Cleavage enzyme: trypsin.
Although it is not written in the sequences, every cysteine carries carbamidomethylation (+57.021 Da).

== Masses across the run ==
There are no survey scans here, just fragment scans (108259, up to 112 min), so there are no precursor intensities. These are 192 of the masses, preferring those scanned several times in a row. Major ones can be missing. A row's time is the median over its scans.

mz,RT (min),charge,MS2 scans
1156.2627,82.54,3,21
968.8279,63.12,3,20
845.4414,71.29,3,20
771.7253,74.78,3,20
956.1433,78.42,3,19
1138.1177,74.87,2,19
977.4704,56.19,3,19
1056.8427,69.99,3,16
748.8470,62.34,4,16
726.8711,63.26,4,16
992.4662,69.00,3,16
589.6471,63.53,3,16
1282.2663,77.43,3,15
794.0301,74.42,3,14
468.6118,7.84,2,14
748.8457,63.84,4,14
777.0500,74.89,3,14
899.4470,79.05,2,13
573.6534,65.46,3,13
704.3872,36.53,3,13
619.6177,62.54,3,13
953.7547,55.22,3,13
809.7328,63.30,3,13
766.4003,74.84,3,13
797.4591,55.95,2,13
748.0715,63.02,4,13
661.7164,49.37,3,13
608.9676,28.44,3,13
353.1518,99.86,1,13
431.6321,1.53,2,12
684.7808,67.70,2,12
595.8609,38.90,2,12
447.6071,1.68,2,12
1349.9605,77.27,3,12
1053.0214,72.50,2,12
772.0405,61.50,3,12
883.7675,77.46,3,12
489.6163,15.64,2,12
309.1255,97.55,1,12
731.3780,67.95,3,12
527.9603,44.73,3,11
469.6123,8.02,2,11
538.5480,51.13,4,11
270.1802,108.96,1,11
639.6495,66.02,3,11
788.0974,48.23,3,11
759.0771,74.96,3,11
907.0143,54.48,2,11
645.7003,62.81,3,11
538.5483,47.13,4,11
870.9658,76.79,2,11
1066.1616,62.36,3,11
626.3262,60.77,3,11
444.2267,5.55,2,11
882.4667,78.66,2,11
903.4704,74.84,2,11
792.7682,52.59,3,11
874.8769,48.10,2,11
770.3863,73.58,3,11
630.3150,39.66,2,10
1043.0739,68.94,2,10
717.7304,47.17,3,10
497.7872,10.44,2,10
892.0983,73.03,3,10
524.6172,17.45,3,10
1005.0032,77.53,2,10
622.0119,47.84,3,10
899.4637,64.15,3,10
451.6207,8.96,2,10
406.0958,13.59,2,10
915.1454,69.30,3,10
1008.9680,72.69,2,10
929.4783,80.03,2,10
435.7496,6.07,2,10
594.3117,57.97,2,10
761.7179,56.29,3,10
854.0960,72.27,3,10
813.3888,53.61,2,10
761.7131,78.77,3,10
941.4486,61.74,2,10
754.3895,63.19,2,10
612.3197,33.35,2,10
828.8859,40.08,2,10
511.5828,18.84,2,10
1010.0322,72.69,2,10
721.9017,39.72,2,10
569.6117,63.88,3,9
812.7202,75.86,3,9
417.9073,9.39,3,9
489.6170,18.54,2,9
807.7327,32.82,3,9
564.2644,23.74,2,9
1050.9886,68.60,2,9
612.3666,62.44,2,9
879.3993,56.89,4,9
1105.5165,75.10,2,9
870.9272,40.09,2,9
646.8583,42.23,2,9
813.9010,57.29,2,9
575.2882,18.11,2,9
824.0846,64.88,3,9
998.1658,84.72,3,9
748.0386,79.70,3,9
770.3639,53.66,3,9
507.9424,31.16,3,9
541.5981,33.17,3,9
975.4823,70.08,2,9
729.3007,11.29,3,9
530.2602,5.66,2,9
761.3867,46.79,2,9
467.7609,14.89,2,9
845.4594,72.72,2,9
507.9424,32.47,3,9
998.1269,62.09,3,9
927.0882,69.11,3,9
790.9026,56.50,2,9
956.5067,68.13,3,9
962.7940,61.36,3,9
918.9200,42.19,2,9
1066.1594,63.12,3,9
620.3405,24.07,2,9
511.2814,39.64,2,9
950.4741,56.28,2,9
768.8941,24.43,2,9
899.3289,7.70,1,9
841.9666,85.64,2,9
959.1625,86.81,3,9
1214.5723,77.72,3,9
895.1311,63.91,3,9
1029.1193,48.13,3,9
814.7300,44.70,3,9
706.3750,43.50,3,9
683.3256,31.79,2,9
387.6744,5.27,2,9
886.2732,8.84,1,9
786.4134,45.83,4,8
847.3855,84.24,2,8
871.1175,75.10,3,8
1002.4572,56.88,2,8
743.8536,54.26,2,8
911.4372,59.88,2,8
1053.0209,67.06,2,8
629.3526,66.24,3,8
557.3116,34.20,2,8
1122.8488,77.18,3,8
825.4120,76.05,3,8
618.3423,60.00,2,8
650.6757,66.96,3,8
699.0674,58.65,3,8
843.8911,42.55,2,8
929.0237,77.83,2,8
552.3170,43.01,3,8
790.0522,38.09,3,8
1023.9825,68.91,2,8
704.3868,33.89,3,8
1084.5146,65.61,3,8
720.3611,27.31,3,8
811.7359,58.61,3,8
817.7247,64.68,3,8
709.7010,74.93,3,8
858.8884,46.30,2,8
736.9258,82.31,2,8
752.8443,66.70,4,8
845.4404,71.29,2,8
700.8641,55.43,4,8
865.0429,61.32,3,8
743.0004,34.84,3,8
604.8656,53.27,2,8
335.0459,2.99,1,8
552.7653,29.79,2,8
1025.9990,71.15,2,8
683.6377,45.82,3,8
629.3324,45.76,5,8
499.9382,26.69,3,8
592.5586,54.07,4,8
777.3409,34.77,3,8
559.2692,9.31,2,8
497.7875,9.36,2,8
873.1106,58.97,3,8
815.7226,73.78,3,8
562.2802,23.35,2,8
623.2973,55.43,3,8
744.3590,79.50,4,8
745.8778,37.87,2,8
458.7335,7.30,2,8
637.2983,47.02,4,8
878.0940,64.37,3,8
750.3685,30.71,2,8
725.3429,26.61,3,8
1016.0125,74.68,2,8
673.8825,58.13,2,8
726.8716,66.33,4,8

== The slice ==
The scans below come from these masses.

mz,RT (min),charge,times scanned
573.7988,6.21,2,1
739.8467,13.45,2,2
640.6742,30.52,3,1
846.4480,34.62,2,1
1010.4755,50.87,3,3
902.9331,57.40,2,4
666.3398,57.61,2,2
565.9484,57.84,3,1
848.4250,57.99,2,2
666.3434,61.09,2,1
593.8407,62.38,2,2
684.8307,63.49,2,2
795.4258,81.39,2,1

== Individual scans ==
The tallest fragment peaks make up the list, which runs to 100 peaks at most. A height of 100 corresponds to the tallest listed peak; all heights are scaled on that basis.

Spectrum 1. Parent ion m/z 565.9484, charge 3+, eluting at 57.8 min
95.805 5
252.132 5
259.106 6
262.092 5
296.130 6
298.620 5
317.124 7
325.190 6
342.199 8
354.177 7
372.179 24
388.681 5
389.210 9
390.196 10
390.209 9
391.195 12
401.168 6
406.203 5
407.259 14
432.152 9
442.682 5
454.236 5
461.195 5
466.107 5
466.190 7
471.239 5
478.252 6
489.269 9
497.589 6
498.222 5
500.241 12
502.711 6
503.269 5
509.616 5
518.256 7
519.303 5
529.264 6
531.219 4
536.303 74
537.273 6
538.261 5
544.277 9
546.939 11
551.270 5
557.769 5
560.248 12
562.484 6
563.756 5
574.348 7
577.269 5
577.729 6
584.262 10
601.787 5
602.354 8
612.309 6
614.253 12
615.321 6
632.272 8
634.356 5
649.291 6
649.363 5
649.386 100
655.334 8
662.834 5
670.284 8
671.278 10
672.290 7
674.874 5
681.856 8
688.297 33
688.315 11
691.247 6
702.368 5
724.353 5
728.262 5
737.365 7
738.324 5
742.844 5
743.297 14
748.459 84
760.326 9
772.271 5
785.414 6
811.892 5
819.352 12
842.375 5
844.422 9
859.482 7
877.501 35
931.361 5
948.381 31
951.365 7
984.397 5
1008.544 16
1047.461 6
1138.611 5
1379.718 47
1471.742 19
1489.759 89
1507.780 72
Proposed peptide: GMQDKQMEVLEFIK
Certainty: 99%
Ions assigned:
y_5+	649.386
y_12-H2O+	1489.759
y_6+	748.459
y_4+	536.303
y_12+	1507.780
y_11+	1379.718
y_7+	877.501
b_8+	948.381
y_8+	1008.544
y_3+	407.259
b_5+	560.248
b_7+	819.352
b_6+	688.315
b_6-NH3+	671.278
b_4+	432.152
internal VLEF	489.269
internal EVL	342.199
y_11-NH3++	681.856
b_8-NH3++	466.190
y_7-H2O+	859.482
b_3+	317.124
b_9+	1047.461
b_7-H2O++	401.168
b_8-NH3+	931.361

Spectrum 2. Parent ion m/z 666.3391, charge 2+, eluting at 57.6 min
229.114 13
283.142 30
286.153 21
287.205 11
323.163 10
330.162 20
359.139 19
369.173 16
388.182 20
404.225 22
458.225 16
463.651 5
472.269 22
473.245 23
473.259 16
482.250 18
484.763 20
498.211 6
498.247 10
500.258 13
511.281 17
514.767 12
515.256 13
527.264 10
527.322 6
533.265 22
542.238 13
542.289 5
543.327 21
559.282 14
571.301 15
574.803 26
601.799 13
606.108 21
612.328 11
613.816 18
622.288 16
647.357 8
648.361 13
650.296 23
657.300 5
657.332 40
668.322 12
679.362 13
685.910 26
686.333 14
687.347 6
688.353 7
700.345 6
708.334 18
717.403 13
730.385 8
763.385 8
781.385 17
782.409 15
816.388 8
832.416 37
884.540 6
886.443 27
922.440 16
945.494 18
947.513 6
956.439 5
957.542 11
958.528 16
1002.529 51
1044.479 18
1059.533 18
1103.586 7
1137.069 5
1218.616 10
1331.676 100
Proposed peptide: LDTGIDAIEWAK
Certainty: 40%
Next best: LDTGIDALEWAK 40%; LDTGLDAIEWAK 15%
Mass alone cannot separate the I and L versions.
Ions assigned, taking the likeliest candidate:
parent+	1331.676
y_9+	1002.529
parent-H2O++	657.332
y_7+	832.416
y_4+	533.265
y_3+	404.225
b_3+	330.162
y_8+	945.494
b_4-H2O+	369.173
y_8++	473.259
b_7+	686.333
b_2+	229.114
y_4-H2O+	515.256
y_6+	717.403
b_7-H2O+	668.322
y_11+	1218.616
y_10+	1103.586

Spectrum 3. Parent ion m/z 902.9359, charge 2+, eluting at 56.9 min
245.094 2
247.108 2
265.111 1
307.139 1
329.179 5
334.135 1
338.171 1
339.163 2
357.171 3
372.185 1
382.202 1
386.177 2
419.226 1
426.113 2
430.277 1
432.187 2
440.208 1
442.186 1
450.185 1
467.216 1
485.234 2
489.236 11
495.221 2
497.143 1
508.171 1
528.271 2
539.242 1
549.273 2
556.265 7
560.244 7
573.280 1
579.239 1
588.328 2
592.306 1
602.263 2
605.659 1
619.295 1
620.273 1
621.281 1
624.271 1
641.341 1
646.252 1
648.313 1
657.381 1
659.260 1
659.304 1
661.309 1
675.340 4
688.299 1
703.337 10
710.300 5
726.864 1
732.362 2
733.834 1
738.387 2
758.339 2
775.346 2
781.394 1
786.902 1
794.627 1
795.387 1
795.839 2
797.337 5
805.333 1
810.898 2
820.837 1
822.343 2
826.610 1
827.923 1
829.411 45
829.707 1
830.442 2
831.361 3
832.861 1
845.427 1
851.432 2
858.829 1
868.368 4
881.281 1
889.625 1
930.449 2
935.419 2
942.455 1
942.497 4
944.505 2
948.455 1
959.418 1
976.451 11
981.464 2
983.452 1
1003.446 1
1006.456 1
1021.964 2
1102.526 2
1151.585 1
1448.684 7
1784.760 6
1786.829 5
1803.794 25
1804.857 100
Proposed peptide: GEGLQAFCIPGSVADQR
Certainty: 99%
Ions assigned:
parent+	1804.857
y_8+	829.411
y_4+	489.236
b_9+	976.451
b_7+	703.337
y_13+	1448.684
b_6+	556.265
a_4+	329.179
y_9+	942.497
y_6+	675.340
b_4+	357.171
y_10+	1102.526
b_5+	485.234
y_7+	732.362
a_6+	528.271
b_4-H2O+	339.163
a_9+	948.455
y_14++	781.394
b_6-NH3+	539.242
b_5-H2O+	467.216
b_9-NH3+	959.418

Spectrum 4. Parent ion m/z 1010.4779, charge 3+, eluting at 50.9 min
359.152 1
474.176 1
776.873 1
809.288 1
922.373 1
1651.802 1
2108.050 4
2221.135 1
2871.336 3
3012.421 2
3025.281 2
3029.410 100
Proposed peptide: SAAEDGYDISGAQIVDPATSEKTQGYIDK
Certainty: 90%
Ions assigned:
parent+	3029.410
y_20+	2108.050
y_27+	2871.336
b_9+	922.373
y_15+	1651.802
b_5+	474.176
y_14++	776.873
b_8+	809.288
y_21+	2221.135
b_4+	359.152

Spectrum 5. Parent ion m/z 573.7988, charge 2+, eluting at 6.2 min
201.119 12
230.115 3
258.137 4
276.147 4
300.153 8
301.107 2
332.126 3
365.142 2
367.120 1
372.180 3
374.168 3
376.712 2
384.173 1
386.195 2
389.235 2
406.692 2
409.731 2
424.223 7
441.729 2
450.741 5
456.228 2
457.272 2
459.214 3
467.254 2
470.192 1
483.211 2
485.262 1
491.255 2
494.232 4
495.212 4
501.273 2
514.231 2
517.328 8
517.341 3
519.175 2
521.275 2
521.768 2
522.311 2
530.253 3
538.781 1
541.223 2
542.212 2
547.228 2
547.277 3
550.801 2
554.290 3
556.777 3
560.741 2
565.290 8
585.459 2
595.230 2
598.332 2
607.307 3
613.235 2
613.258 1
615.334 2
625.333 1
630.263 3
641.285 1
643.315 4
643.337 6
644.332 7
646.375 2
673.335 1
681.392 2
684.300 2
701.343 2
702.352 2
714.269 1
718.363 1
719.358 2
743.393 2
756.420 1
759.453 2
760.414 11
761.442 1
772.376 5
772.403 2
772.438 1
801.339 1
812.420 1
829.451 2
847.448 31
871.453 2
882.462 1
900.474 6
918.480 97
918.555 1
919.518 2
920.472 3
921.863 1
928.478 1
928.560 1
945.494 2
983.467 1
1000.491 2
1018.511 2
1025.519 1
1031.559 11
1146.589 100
Proposed peptide: DIASNEKIEK
Certainty: 99%
Ions assigned:
parent+	1146.589
y_8+	918.480
y_7+	847.448
a_2+	201.119
y_6+	760.414
y_9+	1031.559
y_4+	517.328
b_3+	300.153
parent-NH3++	565.290
y_7++	424.223
y_8-H2O+	900.474
y_8-H2O++	450.741
b_6+	630.263
internal SNEK	459.214
y_6-NH3+	743.393
b_6-NH3+	613.235
y_5+	646.375
b_8+	871.453
b_9+	1000.491
y_3+	389.235
b_5-H2O+	483.211
y_7-H2O+	829.451
b_9-NH3+	983.467

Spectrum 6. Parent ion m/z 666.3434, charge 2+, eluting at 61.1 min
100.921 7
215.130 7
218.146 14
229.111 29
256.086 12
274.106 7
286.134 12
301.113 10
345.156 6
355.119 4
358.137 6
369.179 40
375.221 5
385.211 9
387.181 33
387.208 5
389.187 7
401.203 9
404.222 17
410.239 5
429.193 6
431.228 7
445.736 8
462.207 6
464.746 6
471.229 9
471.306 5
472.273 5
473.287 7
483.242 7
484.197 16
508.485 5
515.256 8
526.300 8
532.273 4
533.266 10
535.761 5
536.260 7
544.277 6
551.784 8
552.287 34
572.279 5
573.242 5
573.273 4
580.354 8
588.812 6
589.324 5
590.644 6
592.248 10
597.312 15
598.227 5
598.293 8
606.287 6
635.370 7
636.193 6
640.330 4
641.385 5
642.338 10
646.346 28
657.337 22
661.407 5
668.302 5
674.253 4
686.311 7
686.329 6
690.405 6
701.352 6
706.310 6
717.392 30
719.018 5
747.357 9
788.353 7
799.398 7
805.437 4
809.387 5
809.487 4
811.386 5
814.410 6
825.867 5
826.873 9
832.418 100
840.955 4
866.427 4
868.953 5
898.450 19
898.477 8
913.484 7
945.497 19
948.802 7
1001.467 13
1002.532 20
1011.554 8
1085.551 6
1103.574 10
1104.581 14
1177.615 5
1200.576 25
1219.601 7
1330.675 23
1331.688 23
Proposed peptide: LDTGIDAIEWAK
Certainty: 40%
Next best: LDTGIDALEWAK 40%; LDTGLDAIEWAK 15%
Mass alone cannot separate the I and L versions.
Ions assigned, taking the likeliest candidate:
y_7+	832.418
b_4-H2O+	369.179
y_10++	552.287
b_4+	387.181
y_6+	717.392
y_5+	646.346
y_11-H2O+	1200.576
parent-H2O++	657.337
y_9+	1002.532
y_8+	945.497
y_3+	404.222
y_2+	218.146
y_10+ M+1	1104.581
y_10+	1103.574
y_4+	533.266
y_4-H2O+	515.256
b_8+	799.398
y_8-NH3++	464.746
y_7-H2O+	814.410
y_10-H2O+	1085.551
internal DAIE	429.193
b_7+	686.329
y_3-NH3+	387.208

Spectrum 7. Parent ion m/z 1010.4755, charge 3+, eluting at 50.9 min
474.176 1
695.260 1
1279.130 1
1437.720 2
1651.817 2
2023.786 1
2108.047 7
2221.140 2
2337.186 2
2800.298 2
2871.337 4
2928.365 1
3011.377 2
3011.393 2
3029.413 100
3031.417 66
The same precursor as scan 4 and at about the same time. Shared peaks include that scan's b_5+, y_15+, y_20+, y_21+ and y_27+.
Proposed peptide: SAAEDGYDISGAQIVDPATSEKTQGYIDK
Certainty: 90%
Ions assigned:
parent+	3029.413
y_20+	2108.047
y_27+	2871.337
y_13+	1437.720
y_15+	1651.817
y_21+	2221.140
y_26+	2800.298
b_5+	474.176

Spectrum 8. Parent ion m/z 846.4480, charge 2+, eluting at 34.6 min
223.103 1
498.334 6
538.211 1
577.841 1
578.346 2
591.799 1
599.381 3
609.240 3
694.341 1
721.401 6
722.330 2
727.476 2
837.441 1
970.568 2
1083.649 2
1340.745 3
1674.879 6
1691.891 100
Proposed peptide: SYTGEALDQKTPLLR
Certainty: 99%
Ions assigned:
parent+	1691.891
y_4+	498.334
y_13++	721.401
y_5+	599.381
y_12+	1340.745
b_6+	609.240
y_9+	1083.649
b_7+	722.330
y_6+	727.476
y_8+	970.568
b_5+	538.211
a_2+	223.103
parent-H2O++	837.441
y_10++	577.841
b_13-NH3++	694.341

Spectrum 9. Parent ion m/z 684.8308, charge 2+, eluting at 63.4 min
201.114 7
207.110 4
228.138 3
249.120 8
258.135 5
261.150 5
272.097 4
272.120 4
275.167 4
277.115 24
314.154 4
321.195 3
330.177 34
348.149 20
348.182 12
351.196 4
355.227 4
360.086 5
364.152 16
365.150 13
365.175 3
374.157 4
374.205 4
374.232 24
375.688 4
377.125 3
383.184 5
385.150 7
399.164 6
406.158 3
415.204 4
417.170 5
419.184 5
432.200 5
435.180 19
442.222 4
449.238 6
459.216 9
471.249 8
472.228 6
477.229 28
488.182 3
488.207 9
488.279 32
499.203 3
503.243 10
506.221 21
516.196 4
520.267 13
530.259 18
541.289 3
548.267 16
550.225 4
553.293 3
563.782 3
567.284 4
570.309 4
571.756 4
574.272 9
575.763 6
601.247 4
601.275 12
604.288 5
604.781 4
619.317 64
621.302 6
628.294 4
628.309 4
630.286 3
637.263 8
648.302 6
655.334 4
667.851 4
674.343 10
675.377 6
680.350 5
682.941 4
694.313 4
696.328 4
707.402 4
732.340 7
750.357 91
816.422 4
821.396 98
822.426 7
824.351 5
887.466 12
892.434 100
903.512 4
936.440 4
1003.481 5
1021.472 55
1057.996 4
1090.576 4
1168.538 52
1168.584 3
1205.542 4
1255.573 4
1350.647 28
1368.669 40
Proposed peptide: LSFEAAMMNLGGK
Certainty: 99%
Ions assigned:
y_9+	892.434
y_8+	821.396
b_7+	750.357
b_6+	619.317
y_10+	1021.472
y_11+	1168.538
b_3-H2O+	330.177
y_5+	488.279
b_4+	477.229
y_4+	374.232
internal FE	277.115
b_5-H2O+	530.259
b_5+	548.267
b_4-H2O+	459.216
y_5-NH3+	471.249
internal FE-CO	249.120
b_7-H2O+	732.340
a_4+	449.238
y_11-H2O++	575.763
y_3+	261.150
y_10-H2O+	1003.481
internal EAA	272.120
y_7++	375.688
b_12-NH3+	1205.542
y_12+	1255.573
y_12++	628.294

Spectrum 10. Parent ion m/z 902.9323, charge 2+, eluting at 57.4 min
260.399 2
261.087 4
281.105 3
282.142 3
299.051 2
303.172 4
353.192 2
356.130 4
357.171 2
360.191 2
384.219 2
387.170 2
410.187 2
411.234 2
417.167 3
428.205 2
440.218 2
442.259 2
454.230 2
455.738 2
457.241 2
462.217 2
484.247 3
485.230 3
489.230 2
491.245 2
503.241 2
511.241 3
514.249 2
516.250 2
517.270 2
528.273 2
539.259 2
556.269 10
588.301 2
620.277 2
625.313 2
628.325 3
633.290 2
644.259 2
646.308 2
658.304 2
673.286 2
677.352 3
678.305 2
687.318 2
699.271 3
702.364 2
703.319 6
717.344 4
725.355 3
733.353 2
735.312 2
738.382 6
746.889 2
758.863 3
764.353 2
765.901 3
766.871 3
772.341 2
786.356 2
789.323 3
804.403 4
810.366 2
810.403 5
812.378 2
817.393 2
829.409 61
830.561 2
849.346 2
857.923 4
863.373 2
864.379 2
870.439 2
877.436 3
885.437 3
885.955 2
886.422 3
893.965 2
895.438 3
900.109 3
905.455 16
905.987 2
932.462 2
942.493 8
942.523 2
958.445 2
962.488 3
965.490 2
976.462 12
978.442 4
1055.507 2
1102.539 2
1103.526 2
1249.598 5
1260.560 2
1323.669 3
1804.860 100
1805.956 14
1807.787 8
Same precursor as scan 3. The peaks in common include that scan's b_4+, b_5+, b_6+, b_9+, y_4+, y_8+, y_9+ and y_10+.
Proposed peptide: GEGLQAFCIPGSVADQR
Certainty: 99%
Ions assigned:
parent+	1804.860
y_8+	829.409
b_9+	976.462
b_6+	556.269
y_9+	942.493
y_11+	1249.598
y_2+	303.172
b_5+	485.230
b_10-H2O+	1055.507
a_6+	528.273
y_10+	1102.539
y_6-NH3+	658.304
b_8+	863.373
b_8+ M+1	864.379
y_4+	489.230
y_8-NH3+	812.378
b_4+	357.171
y_11++	625.313
b_9-H2O+	958.445
y_5+	588.301

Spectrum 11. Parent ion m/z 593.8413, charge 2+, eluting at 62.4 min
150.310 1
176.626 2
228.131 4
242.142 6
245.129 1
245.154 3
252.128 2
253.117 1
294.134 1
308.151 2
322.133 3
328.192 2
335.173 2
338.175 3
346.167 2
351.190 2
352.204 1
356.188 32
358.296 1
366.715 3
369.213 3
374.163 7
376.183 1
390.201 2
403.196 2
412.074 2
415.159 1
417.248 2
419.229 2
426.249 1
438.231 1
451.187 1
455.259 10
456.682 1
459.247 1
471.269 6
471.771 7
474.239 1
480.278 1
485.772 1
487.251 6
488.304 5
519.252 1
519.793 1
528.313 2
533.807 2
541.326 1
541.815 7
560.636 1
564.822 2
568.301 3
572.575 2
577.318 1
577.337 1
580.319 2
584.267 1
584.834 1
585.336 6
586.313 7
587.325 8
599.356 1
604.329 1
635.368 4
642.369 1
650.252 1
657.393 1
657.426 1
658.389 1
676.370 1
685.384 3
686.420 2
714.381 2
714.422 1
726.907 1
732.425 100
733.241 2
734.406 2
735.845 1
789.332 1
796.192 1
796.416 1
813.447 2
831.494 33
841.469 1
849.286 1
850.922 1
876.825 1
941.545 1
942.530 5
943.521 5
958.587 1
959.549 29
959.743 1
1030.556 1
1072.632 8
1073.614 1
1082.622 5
Proposed peptide: NLQVPFELVK
Certainty: 95%
Ions assigned:
y_6+	732.425
y_7+	831.494
b_3+	356.188
y_8+	959.549
b_4+	455.259
y_9+	1072.632
y_8-NH3++	471.771
y_8-H2O++	471.269
internal PFEL	487.251
y_8-NH3+	942.530
y_4+	488.304
y_5+	635.368
b_2+	228.131
y_6++	366.715
b_3-H2O+	338.175
internal FEL	390.201
a_3+	328.192
y_9-NH3++	528.313
parent-H2O++	584.834
y_8-H2O+	941.545
b_4-NH3+	438.231
y_6-H2O+	714.422
internal PF	245.129
y_8++	480.278

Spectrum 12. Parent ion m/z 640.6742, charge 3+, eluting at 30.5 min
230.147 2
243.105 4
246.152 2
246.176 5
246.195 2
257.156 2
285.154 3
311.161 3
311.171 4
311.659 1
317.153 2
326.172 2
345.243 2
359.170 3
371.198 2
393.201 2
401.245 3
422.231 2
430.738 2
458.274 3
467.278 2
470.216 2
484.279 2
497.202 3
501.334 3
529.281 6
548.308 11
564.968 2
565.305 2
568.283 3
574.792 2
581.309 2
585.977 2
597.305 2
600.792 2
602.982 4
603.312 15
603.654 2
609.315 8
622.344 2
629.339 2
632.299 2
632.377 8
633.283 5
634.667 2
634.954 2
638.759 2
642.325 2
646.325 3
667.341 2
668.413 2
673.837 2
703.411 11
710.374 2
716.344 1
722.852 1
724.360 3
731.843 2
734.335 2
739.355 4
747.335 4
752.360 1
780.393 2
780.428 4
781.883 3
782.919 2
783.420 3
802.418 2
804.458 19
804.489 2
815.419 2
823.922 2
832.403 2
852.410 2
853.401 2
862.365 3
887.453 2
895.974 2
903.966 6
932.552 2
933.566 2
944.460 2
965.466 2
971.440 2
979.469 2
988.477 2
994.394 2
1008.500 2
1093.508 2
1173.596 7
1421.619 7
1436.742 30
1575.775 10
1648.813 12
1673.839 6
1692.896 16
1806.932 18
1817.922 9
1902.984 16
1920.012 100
Proposed peptide: INGAKPEDYKTAMGVVVK
Certainty: 99%
Ions assigned:
parent+	1920.012
y_13+	1436.742
y_8+	804.458
y_17+	1806.932
y_16+	1692.896
y_10++	548.308
y_7+	703.411
b_15+	1575.775
y_6+	632.377
b_11++	609.315
y_17++	903.966
internal PEDYK	633.283
y_2+	246.176
y_17+++	602.982
internal NGA	243.105
y_5+	501.334
internal AMGV	359.170
y_9-NH3++	458.274
b_3+	285.154
y_14++ M+1	783.420
y_16+++ M+1	565.305
b_7+	710.374
b_17++	887.453
parent-H2O+++	634.667
a_3+	257.156
b_11-NH3++	600.792
y_14++	782.919
b_9-NH3+	971.440
b_5+	484.279
y_11-NH3++	597.305
y_3+	345.243
internal NGAK	371.198
b_9+	988.477
y_9+	932.552
y_16+++	564.968

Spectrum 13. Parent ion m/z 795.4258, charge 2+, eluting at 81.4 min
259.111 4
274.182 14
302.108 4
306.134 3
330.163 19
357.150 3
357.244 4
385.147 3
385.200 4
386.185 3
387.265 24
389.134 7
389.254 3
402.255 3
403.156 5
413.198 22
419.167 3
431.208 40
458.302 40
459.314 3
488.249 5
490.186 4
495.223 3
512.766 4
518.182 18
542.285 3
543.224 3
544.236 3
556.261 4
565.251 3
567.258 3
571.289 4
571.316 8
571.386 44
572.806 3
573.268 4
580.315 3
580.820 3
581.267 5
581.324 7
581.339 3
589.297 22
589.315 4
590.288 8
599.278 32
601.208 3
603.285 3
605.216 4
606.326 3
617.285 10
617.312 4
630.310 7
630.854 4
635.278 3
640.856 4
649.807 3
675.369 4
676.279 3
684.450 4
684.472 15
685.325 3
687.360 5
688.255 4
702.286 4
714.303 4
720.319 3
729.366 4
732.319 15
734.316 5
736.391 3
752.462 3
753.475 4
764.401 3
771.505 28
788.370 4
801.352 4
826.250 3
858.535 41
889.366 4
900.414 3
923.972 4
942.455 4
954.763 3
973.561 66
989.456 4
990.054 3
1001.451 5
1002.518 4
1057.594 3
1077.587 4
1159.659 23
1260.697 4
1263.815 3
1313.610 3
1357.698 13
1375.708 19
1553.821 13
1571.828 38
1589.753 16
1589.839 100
Proposed peptide: TIDTWDSSILAIVR
Certainty: 99%
Ions assigned:
parent+	1589.839
y_9+	973.561
y_5+	571.386
y_8+	858.535
y_4+	458.302
b_4+	431.208
b_5-H2O+	599.278
y_7+	771.505
y_3+	387.265
y_10+	1159.659
b_4-H2O+	413.198
a_5+	589.297
y_12+	1375.708
b_3+	330.163
internal DTWD	518.182
b_6+	732.319
y_6+	684.472
y_2+	274.182
y_12-H2O+	1357.698
b_5+	617.285
y_10-H2O++	571.316
b_9-H2O+	1001.451
internal DTW	403.156
b_6-H2O+	714.303
y_11+	1260.697
internal TWDS	490.186
y_11++	630.854
b_7-H2O+	801.352
y_13-NH3++	736.391
internal DTW-H2O	385.147
y_10++	580.315
y_10++ M+1	580.820

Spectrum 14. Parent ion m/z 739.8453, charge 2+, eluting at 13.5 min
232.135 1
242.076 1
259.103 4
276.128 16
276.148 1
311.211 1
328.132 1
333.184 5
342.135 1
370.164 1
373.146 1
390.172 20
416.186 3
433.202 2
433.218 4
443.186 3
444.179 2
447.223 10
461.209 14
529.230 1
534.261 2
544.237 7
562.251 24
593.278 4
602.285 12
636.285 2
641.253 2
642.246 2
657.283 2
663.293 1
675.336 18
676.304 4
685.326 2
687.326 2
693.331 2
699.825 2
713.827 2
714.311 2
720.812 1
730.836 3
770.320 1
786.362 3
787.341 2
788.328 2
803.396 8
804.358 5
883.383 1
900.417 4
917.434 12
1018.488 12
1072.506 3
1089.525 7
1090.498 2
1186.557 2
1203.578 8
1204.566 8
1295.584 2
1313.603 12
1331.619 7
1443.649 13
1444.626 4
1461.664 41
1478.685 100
Proposed peptide: FQNATNQLDNTGR
Certainty: 99%
Ions assigned:
parent+	1478.685
b_5+	562.251
b_3+	390.172
y_6+	675.336
b_2+	276.128
b_4+	461.209
b_8+	917.434
y_12-H2O+	1313.603
y_9+	1018.488
y_11++	602.285
y_4+	447.223
y_11+	1203.578
y_7+	803.396
y_12+	1331.619
y_5-H2O+	544.237
y_10+	1089.525
y_3+	333.184
b_7+	804.358
b_2-NH3+	259.103
y_11-H2O++	593.278
b_6+	676.304
a_4+	433.218
b_8-NH3+	900.417
y_10-NH3+	1072.506
parent-H2O++	730.836
b_7-H2O+	786.362
y_11-NH3+	1186.557
b_4-NH3+	444.179
b_7-NH3+	787.341
a_5+	534.261
y_2+	232.135
b_3-NH3+	373.146

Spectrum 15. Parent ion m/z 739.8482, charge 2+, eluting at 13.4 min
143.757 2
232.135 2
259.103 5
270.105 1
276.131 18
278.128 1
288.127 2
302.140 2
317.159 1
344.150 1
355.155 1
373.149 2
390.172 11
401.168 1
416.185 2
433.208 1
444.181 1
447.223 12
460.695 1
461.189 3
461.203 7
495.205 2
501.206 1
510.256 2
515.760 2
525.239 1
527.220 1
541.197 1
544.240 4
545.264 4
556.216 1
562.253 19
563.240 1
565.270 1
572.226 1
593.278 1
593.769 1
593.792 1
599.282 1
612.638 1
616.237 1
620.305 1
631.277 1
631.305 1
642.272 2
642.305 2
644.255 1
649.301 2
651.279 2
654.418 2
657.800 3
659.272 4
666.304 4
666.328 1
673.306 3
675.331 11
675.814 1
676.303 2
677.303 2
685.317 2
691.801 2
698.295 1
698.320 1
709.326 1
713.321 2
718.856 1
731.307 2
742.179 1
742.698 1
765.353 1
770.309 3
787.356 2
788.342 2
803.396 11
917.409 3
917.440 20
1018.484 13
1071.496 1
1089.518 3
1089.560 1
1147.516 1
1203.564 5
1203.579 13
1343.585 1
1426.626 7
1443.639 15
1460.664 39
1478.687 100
The same precursor as scan 14 and at about the same time. Shared peaks include that scan's b_8+, y_2+, y_4+, y_6+, y_7+, y_9+, y_10+ and y_11+.
Proposed peptide: FQNATNQLDNTGR
Certainty: 99%
Ions assigned:
parent+	1478.687
b_8+	917.440
b_5+	562.253
b_2+	276.131
y_9+	1018.484
y_4+	447.223
y_6+	675.331
y_7+	803.396
b_3+	390.172
b_4+	461.203
y_11+	1203.564
b_2-NH3+	259.103
y_10++	545.264
y_5-H2O+	544.240
b_6-NH3+	659.272
y_12-NH3++	657.800
y_10+	1089.518
b_3-NH3+	373.149
y_2+	232.135
b_6+	676.303
y_11-H2O++	593.278
y_10-H2O+	1071.496
b_4-NH3+	444.181
y_12++	666.328
y_11-NH3++	593.769

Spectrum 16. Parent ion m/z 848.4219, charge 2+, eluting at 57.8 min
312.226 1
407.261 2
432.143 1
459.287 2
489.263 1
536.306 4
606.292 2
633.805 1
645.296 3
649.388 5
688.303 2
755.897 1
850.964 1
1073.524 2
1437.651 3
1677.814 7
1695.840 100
Same neutral mass as scan 1, at another charge and at about the same time. Shared peaks include that scan's b_6+, y_3+, y_4+ and y_5+.
Proposed peptide: GMQDKQMEVLEFIK
Certainty: 90%
Ions assigned:
parent+	1695.840
y_5+	649.388
y_4+	536.306
b_11++	645.296
y_3+	407.261
b_6+	688.303

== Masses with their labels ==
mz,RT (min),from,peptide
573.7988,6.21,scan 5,DIASNEKIEK
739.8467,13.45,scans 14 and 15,FQNATNQLDNTGR
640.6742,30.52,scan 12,INGAKPEDYKTAMGVVVK
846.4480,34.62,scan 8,SYTGEALDQKTPLLR
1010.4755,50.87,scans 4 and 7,SAAEDGYDISGAQIVDPATSEKTQGYIDK
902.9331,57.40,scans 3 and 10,GEGLQAFCIPGSVADQR
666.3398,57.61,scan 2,LDTGIDAIEWAK (I or L uncertain)
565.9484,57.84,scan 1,GMQDKQMEVLEFIK
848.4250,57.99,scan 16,GMQDKQMEVLEFIK
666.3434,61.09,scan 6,LDTGIDAIEWAK (I or L uncertain)
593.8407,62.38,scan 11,NLQVPFELVK
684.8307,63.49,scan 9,LSFEAAMMNLGGK
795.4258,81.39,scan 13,TIDTWDSSILAIVR